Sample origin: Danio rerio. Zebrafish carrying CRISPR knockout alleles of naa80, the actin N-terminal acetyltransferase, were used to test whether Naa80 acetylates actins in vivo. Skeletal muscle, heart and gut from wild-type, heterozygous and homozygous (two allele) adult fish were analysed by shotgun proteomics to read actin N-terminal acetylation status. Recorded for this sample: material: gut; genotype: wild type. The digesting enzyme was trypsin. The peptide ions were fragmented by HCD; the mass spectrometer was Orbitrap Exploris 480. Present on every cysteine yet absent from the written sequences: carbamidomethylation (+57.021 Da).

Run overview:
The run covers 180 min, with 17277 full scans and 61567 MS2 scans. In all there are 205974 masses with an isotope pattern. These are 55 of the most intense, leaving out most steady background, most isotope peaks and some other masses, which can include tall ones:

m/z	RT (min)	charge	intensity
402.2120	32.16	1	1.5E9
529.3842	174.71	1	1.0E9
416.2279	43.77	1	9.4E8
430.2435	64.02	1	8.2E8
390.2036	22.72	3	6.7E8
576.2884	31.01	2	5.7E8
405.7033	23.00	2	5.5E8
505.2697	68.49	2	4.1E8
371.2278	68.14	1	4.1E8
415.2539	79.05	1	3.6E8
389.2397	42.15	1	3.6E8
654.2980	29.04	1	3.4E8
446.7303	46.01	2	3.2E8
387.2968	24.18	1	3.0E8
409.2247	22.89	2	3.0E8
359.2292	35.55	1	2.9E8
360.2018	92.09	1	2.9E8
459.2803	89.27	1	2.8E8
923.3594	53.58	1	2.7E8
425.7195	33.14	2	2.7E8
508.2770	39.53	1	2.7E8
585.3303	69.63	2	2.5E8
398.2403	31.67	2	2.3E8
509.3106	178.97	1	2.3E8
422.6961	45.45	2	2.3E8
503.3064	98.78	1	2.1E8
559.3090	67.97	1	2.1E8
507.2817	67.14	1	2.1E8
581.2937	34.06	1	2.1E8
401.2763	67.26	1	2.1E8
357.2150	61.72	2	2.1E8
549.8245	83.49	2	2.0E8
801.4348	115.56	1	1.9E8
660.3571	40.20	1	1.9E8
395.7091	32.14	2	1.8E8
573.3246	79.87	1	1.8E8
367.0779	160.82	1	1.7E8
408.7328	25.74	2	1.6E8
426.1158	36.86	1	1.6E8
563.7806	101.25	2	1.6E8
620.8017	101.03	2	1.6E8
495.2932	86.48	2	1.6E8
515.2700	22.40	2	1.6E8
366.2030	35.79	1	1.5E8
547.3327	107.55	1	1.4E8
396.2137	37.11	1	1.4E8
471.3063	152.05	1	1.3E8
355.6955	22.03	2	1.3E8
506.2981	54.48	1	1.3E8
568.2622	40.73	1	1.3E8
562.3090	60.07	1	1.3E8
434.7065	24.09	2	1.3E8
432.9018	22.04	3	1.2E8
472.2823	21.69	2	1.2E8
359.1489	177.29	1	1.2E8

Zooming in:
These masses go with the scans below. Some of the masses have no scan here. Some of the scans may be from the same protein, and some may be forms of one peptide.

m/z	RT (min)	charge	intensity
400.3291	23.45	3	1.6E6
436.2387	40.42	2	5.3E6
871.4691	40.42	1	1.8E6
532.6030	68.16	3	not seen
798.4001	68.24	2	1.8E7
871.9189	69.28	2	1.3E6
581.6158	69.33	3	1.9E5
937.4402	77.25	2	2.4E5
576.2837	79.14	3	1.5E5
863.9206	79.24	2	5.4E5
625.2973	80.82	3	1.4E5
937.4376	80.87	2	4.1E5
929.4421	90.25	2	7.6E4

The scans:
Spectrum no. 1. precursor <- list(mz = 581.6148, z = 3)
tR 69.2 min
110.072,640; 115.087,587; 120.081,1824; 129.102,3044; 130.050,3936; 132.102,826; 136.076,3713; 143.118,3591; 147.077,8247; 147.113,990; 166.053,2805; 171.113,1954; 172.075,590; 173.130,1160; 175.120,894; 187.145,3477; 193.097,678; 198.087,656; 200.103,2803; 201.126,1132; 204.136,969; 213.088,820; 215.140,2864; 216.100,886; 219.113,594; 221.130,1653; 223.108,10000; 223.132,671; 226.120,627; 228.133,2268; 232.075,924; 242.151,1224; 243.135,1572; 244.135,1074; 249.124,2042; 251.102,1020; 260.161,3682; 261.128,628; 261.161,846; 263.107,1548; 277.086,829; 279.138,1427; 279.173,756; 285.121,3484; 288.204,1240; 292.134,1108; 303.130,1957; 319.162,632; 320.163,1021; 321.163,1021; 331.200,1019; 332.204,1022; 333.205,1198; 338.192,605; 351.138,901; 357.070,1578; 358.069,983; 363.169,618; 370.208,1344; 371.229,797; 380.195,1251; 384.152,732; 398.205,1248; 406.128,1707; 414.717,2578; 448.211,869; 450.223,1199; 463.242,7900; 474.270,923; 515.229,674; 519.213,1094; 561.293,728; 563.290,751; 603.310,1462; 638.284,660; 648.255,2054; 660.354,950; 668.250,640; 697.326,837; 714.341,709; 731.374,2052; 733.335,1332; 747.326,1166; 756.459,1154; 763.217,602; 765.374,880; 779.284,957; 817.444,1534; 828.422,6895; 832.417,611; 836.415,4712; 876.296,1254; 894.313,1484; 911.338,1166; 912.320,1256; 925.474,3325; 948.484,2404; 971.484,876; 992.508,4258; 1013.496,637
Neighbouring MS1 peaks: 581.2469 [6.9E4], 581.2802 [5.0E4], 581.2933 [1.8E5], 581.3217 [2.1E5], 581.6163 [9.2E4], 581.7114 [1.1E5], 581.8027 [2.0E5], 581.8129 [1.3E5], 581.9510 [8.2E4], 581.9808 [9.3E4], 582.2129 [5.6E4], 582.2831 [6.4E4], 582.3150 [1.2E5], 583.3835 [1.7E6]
Peaks accounted for: 463.24 = y8++ | 828.42 = y7 | 925.47 = y8 | 414.72 = y7++ | 648.26 = b5 | 731.37 = y6 | 406.13 = b3 | 603.31 = y5 | 288.20 = y2 | 747.33 = b6 | 519.21 = b4 | 660.35 = y12-H2O++ | 474.27 = y4 | 175.12 = y1 | 277.09 = b2 | 213.09 = b2-CH4SO | 714.34 = y6-NH3 | 638.28 = internal PPQEGE
Assignment: M[Oxidation]EEIEVAPPQEGEIR (99%)
Protein: Alcohol dehydrogenase 8a (adh8a, Q6P0S5)

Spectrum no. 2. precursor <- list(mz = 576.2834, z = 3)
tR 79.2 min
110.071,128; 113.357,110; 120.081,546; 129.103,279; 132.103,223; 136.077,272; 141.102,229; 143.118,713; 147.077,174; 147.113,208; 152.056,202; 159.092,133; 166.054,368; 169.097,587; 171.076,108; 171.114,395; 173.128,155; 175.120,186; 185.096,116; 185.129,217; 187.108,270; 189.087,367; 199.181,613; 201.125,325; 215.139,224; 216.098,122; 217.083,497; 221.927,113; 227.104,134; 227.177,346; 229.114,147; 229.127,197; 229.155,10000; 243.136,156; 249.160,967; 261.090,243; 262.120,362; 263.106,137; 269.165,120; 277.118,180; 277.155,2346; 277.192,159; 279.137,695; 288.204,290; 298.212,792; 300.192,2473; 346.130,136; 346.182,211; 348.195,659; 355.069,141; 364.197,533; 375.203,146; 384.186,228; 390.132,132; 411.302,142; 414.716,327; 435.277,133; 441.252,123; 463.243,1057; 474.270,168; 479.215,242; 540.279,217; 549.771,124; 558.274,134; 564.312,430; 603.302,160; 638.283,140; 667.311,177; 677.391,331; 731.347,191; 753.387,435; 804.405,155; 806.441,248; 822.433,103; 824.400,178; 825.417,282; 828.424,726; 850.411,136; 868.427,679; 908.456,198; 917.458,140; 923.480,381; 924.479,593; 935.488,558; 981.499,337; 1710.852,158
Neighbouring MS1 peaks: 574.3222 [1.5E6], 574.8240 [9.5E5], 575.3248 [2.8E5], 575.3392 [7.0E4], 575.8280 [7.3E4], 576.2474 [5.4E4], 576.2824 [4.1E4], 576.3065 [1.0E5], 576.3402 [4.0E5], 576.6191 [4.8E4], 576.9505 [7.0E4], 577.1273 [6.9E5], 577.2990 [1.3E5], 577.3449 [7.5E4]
Against scan 1, the neutral mass is about 15.99 Da lighter. The peaks in common include that scan's y1, y2, y4, y7, y7++ and y8++. Shifted by that mass: that scan's b2 to 261.09, b3 to 390.13.
Peaks accounted for: 463.24 = y8++ | 828.42 = y7 | 414.72 = y7++ | 288.20 = y2 | 261.09 = b2 | 908.46 = y8-NH3 | 229.13 = y4-NH3++ | 175.12 = y1 | 474.27 = y4 | 390.13 = b3
Assignment: MEEIEVAPPQEGEIR (90%)
Protein: Alcohol dehydrogenase 8a (adh8a, Q6P0S5)

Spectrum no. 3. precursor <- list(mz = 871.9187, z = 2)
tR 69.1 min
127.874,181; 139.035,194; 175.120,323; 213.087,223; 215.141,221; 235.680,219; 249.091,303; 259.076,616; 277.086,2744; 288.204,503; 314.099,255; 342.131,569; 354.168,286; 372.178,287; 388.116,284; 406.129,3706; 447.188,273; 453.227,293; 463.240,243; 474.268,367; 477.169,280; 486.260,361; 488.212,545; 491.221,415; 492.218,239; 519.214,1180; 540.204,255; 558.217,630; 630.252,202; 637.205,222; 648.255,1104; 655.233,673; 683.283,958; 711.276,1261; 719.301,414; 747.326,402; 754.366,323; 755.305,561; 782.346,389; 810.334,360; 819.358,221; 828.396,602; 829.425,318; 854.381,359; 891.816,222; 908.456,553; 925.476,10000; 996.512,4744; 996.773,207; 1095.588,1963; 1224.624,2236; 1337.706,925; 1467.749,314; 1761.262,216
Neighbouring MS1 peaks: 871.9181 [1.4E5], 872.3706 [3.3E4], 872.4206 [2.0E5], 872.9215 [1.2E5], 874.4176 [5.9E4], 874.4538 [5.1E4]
The same neutral mass as scan 1, in a different charge state and at about the same time. The peaks in common include scan 1's b4, b5, b6, y1, y2, y4, y8 and y8++.
Peaks accounted for: 925.48 = y8 | 996.51 = y9 | 406.13 = b3 | 277.09 = b2 | 1224.62 = y11 | 1095.59 = y10 | 519.21 = b4 | 648.26 = b5 | 1337.71 = y12 | 259.08 = b2-H2O | 342.13 = b3-CH4SO | 908.46 = y8-NH3 | 288.20 = y2 | 491.22 = a4 | 747.33 = b6 | 474.27 = y4 | 175.12 = y1 | 754.37 = b7-CH4SO | 249.09 = a2 | 372.18 = internal EEI | 354.17 = internal EEI-H2O | 388.12 = b3-H2O | 463.24 = y8++ | 213.09 = b2-CH4SO | 630.25 = b5-H2O
Assignment: M[Oxidation]EEIEVAPPQEGEIR (99%)
Protein: Alcohol dehydrogenase 8a (adh8a, Q6P0S5)

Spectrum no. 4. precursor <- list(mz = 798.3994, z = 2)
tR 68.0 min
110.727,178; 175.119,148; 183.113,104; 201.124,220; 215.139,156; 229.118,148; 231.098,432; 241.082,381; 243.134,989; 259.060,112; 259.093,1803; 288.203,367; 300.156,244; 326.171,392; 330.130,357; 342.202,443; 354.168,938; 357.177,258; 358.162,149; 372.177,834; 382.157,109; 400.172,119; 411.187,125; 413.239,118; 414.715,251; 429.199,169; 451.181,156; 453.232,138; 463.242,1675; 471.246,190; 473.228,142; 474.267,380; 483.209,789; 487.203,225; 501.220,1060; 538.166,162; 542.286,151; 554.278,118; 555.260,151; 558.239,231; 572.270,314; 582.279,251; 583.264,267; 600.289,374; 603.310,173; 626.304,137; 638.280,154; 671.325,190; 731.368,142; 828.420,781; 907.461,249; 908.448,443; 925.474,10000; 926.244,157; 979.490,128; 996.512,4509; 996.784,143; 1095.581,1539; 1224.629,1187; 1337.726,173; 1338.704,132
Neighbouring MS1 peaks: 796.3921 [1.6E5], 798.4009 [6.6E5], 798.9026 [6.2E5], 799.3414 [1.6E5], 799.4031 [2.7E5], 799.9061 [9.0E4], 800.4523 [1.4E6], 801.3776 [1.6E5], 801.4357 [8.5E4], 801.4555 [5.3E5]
Relative to scan 2, the neutral mass is about 131.04 Da lighter. Recurring here: scan 2's y1, y2, y4, y7, y7++ and y8++. Shifted by that mass: scan 2's b3 to 259.09 (b2 here).
Peaks accounted for: 925.47 = y8 | 996.51 = y9 | 259.09 = b2 | 463.24 = y8++ | 1095.58 = y10 | 1224.63 = y11 | 501.22 = b4 | 243.13 = internal EI | 354.17 = b3-H2O | 372.18 = b3 | 483.21 = b4-H2O | 828.42 = y7 | 342.20 = internal IEV | 908.45 = y8-NH3 | 231.10 = a2 | 241.08 = b2-H2O | 474.27 = y4 | 600.29 = b5 | 288.20 = y2 | 582.28 = b5-H2O | 414.72 = y7++ | 907.46 = y8-H2O | 300.16 = internal EVA | 201.12 = internal EV-CO | 471.25 = internal EIEV | 671.33 = b6 | 603.31 = y5 | 429.20 = internal EGEI | 215.14 = internal EI-CO | 638.28 = internal PPQEGE | 229.12 = internal EV | 175.12 = y1 | 473.23 = a4 | 731.37 = y6 | 979.49 = y9-NH3 | 413.24 = internal IEVA
Assignment: EEIEVAPPQEGEIR (99%)
Protein: Alcohol dehydrogenase 8a (adh8a, Q6P0S5)

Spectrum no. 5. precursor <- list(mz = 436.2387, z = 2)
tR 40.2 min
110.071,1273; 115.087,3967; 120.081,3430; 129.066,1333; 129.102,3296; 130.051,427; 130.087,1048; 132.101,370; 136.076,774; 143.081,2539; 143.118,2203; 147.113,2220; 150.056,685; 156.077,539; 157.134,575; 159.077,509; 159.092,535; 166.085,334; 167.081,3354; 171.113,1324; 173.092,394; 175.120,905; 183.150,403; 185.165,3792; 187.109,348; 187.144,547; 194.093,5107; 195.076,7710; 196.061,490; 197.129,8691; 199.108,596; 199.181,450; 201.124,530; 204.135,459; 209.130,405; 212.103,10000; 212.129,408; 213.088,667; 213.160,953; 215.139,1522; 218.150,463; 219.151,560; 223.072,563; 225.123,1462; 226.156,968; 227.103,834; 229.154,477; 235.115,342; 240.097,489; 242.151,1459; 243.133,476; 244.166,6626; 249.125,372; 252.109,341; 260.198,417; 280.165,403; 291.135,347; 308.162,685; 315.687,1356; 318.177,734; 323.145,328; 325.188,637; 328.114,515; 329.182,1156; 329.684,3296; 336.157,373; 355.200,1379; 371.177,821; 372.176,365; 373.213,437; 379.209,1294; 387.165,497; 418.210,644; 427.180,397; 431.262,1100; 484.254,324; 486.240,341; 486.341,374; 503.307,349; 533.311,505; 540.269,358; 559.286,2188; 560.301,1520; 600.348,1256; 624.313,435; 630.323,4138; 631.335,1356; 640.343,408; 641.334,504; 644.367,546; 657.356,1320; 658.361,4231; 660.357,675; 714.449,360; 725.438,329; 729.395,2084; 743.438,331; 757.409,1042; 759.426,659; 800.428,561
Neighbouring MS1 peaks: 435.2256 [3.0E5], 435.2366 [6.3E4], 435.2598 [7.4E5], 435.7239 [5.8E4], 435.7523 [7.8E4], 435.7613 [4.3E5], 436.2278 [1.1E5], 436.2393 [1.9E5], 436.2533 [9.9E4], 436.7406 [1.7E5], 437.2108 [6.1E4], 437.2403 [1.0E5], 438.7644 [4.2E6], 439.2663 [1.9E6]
Peaks accounted for: 244.17 = y2 | 630.32 = y5 | 115.09 = a2 | 129.10 = y1-H2O | 143.08 = b2 | 147.11 = y1 | 559.29 = y4 | 729.40 = y6 | 242.15 = b3 | 355.20 = y3-H2O | 130.09 = y1-NH3 | 226.16 = y2-H2O | 800.43 = y7 | 159.09 = imm W | 387.17 = internal AWE | 373.21 = y3
Assignment: AAVAWEPK (99%)
Protein: Alcohol dehydrogenase 8a (adh8a, Q6P0S5)

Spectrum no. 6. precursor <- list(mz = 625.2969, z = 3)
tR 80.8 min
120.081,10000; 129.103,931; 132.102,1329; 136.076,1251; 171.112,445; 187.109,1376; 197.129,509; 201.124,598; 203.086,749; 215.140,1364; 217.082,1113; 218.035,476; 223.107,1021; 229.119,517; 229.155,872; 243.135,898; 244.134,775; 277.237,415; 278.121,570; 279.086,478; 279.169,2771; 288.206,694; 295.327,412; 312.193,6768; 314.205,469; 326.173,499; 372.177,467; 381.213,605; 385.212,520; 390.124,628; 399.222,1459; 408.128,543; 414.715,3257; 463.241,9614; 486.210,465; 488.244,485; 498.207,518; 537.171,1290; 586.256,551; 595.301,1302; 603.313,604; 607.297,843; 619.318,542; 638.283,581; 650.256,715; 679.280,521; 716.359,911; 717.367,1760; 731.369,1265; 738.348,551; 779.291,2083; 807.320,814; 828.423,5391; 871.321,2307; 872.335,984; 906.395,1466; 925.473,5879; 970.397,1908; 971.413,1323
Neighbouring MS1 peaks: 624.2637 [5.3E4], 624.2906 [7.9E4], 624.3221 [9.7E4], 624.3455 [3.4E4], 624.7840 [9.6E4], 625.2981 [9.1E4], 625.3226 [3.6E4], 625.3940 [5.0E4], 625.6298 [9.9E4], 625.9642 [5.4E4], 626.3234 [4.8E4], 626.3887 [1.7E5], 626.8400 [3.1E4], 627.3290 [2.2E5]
Against scan 3, the neutral mass is about 131.05 Da heavier. Shared peaks include scan 3's y2, y8 and y8++. Shifted by that mass: scan 3's b2 to 408.13 (b3 here), b3 to 537.17 (b4 here), b4 to 650.26 (b5 here), b5 to 779.29 (b6 here).
Peaks accounted for: 463.24 = y8++ | 925.47 = y8 | 828.42 = y7 | 414.72 = y7++ | 779.29 = b6 | 537.17 = b4 | 731.37 = y6 | 650.26 = b5 | 288.21 = y2 | 603.31 = y5 | 638.28 = internal PPQEGE | 586.26 = b5-CH4SO | 408.13 = b3 | 279.09 = b2 | 372.18 = internal EEI
Assignment: M[Oxidation]MEEIEVAPPQEGEIR (55%) / MM[Oxidation]EEIEVAPPQEGEIR (45%)
Positional isomers that this scan does not fully resolve.
Protein: Alcohol dehydrogenase 8a (adh8a, Q6P0S5)

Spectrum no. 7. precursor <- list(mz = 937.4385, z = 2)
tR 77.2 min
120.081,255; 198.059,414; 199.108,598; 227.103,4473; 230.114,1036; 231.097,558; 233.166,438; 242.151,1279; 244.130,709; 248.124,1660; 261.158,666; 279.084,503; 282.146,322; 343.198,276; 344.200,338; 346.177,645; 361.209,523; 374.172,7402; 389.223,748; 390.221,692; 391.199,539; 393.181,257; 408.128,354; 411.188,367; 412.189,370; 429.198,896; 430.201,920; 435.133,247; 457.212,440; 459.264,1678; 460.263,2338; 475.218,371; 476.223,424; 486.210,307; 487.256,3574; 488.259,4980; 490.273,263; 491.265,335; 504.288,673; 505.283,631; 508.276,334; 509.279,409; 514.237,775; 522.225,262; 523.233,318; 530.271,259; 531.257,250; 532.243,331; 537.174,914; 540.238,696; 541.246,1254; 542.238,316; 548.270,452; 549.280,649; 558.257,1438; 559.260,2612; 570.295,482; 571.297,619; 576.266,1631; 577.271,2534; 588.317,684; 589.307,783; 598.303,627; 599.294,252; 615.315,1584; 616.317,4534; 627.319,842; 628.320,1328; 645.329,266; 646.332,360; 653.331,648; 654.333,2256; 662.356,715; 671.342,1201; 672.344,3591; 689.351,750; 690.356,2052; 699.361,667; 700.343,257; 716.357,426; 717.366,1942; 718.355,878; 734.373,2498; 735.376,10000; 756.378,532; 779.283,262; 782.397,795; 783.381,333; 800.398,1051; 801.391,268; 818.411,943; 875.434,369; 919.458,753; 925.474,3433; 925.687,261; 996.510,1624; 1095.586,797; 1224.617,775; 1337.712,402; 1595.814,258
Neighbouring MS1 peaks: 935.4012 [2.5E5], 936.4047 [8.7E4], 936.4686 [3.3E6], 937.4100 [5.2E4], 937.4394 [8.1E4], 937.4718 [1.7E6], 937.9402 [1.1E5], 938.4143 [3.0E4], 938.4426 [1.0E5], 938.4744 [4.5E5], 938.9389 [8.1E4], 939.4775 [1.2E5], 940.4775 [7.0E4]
Peaks accounted for: none
Assignment: no confident match

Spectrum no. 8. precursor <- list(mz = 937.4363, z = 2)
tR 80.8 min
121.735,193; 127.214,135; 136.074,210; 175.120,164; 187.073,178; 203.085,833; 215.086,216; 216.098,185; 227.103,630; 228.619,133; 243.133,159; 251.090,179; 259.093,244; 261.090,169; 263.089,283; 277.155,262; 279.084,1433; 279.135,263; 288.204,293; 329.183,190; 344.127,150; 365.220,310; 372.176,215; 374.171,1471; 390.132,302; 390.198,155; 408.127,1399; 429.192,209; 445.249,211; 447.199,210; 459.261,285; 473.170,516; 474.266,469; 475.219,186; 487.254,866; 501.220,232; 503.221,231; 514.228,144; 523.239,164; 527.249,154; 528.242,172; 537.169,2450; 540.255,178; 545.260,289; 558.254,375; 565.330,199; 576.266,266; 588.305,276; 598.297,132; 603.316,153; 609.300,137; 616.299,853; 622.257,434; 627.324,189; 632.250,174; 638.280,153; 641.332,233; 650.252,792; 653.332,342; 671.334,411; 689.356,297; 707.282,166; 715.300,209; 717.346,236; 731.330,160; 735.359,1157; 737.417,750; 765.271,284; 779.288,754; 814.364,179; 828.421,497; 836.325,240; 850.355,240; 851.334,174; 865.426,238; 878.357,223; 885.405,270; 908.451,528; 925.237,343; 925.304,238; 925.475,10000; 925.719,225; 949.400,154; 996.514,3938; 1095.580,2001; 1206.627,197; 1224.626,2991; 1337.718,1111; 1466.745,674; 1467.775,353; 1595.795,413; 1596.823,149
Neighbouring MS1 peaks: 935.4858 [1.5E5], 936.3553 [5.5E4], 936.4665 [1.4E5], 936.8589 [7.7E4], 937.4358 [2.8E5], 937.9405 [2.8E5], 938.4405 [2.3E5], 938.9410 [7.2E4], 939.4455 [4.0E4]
Compared with scan 3, the neutral mass is about 131.04 Da heavier. Shared peaks include scan 3's y1, y2, y4, y8, y9, y10, y11 and y12. Shifted by that mass: scan 3's b2 to 408.13 (b3 here), b3 to 537.17 (b4 here), b4 to 650.25 (b5 here), b5 to 779.29 (b6 here), b6 to 878.36 (b7 here).
Peaks accounted for: 925.48 = y8 | 996.51 = y9 | 1224.63 = y11 | 537.17 = b4 | 1095.58 = y10 | 279.08 = b2 | 408.13 = b3 | 1337.72 = y12 | 650.25 = b5 | 779.29 = b6 | 1466.75 = y13 | 908.45 = y8-NH3 | 473.17 = b4-CH4SO | 828.42 = y7 | 474.27 = y4 | 622.26 = a5 | 1595.80 = y14 | 365.22 = internal VAPP | 390.13 = internal MEE | 288.20 = y2 | 885.41 = b8-CH4SO | 259.09 = internal EE | 501.22 = internal EEIE | 503.22 = internal MEEI | 878.36 = b7 | 215.09 = b2-CH4SO | 372.18 = internal EEI | 715.30 = b6-CH4SO | 1206.63 = y11-H2O | 251.09 = a2 | 814.36 = b7-CH4SO | 187.07 = internal EG | 632.25 = b5-H2O | 261.09 = internal ME | 175.12 = y1 | 243.13 = internal EI | 949.40 = b8 | 603.32 = y5 | 638.28 = internal PPQEGE | 344.13 = b3-CH4SO
Assignment: M[Oxidation]MEEIEVAPPQEGEIR (55%) / MM[Oxidation]EEIEVAPPQEGEIR (45%)
Positional isomers that this scan does not fully resolve.
Protein: Alcohol dehydrogenase 8a (adh8a, Q6P0S5)

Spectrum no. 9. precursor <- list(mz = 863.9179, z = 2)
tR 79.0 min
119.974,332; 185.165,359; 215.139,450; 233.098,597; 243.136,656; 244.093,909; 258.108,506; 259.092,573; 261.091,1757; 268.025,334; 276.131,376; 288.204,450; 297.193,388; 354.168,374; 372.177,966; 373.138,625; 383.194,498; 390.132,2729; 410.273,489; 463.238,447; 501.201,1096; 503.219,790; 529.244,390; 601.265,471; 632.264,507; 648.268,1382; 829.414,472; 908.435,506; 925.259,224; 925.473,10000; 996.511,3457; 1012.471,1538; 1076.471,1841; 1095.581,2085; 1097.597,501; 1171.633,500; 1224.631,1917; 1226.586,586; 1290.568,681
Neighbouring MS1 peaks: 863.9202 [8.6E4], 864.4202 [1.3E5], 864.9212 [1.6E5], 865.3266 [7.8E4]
Same neutral mass as scan 2, at another charge and at about the same time. Recurring here: scan 2's b2, b3, y2 and y8++.
Peaks accounted for: 925.47 = y8 | 996.51 = y9 | 390.13 = b3 | 1095.58 = y10 | 1224.63 = y11 | 261.09 = b2 | 372.18 = internal EEI | 503.22 = b4 | 243.14 = internal EI | 233.10 = a2 | 259.09 = internal EE | 632.26 = b5 | 258.11 = internal QE | 908.44 = y8-NH3 | 288.20 = y2 | 215.14 = internal EI-CO | 463.24 = y8++ | 354.17 = internal EEI-H2O
Assignment: MEEIEVAPPQEGEIR (99%)
Protein: Alcohol dehydrogenase 8a (adh8a, Q6P0S5)

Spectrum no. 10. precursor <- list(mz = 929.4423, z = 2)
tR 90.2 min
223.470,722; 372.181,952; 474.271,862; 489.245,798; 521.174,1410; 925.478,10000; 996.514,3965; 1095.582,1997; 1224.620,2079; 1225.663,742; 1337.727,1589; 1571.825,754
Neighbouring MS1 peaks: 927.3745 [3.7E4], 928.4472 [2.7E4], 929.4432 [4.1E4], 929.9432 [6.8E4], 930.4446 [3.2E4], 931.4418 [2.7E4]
Relative to scan 9, this peptide measures about 131.05 Da heavier. Recurring here: that scan's y8, y9, y10 and y11. Shifted by that mass: that scan's b3 to 521.17 (b4 here).
Peaks accounted for: 925.48 = y8 | 996.51 = y9 | 1224.62 = y11 | 1095.58 = y10 | 521.17 = b4 | 474.27 = y4
Assignment: MMEEIEVAPPQEGEIR (90%)
Protein: Alcohol dehydrogenase 8a (adh8a, Q6P0S5)

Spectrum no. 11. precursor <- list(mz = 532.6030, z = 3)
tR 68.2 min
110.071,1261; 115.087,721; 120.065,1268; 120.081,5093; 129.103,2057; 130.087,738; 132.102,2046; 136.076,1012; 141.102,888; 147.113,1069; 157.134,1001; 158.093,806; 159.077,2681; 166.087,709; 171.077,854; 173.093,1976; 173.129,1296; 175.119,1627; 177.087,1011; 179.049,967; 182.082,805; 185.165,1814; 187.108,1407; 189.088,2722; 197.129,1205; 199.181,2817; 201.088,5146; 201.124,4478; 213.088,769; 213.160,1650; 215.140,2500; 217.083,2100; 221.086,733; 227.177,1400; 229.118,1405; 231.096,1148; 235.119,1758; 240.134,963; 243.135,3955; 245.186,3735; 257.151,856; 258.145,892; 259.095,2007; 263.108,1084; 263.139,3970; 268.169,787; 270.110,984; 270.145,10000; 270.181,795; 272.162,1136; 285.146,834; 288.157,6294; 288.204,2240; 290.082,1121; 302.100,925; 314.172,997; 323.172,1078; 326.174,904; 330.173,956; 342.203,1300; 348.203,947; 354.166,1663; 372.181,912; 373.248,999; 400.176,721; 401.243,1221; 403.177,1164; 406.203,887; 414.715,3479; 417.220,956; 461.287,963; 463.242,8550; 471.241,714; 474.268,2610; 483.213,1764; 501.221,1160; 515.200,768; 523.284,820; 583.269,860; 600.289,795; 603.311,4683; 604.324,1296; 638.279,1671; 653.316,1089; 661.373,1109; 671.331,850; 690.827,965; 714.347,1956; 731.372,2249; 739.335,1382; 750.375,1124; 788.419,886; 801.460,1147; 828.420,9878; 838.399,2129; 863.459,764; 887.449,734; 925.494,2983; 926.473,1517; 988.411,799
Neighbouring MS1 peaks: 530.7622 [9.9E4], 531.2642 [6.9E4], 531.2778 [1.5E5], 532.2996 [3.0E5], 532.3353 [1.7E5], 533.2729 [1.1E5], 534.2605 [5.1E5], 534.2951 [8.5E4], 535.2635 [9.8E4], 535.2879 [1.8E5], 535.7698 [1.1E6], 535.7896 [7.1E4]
Same neutral mass as scan 4, in a different charge state and at about the same time. The peaks in common include that scan's y1, y2, y4, y5, y6, y7, y7++ and y8++.
Peaks accounted for: 828.42 = y7 | 463.24 = y8++ | 603.31 = y5 | 414.72 = y7++ | 474.27 = y4 | 731.37 = y6 | 288.20 = y2 | 259.10 = b2 | 714.35 = y6-NH3 | 483.21 = b4-H2O | 638.28 = internal PPQEGE | 354.17 = b3-H2O | 175.12 = y1 | 342.20 = internal IEV | 501.22 = b4 | 231.10 = a2 | 750.38 = b7-H2O | 653.32 = b6-H2O | 323.17 = internal PPQ | 372.18 = b3 | 406.20 = y7-NH3++ | 671.33 = b6 | 158.09 = y1-NH3 | 600.29 = b5 | 268.17 = internal VAP
Assignment: EEIEVAPPQEGEIR (99%)
Protein: Alcohol dehydrogenase 8a (adh8a, Q6P0S5)

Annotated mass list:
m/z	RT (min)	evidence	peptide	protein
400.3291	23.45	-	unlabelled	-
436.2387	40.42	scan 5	AAVAWEPK	adh8a
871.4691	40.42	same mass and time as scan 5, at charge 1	AAVAWEPK	adh8a
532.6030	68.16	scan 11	EEIEVAPPQEGEIR	adh8a
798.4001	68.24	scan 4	EEIEVAPPQEGEIR	adh8a
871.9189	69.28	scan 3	M[Oxidation]EEIEVAPPQEGEIR	adh8a
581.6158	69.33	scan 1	M[Oxidation]EEIEVAPPQEGEIR	adh8a
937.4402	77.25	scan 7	unlabelled	-
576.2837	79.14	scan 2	MEEIEVAPPQEGEIR	adh8a
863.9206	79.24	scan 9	MEEIEVAPPQEGEIR	adh8a
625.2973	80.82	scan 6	M[Oxidation]MEEIEVAPPQEGEIR (site uncertain)	adh8a
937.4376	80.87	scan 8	M[Oxidation]MEEIEVAPPQEGEIR (site uncertain)	adh8a
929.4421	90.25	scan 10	MMEEIEVAPPQEGEIR	adh8a

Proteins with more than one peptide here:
- Scans 1, 2, 3, 4, 5, 6, 8, 9, 10 and 11: 4 peptides of Alcohol dehydrogenase 8a (adh8a, Q6P0S5). These scans cover residues 12-19 and 23-38 of its 377 residues.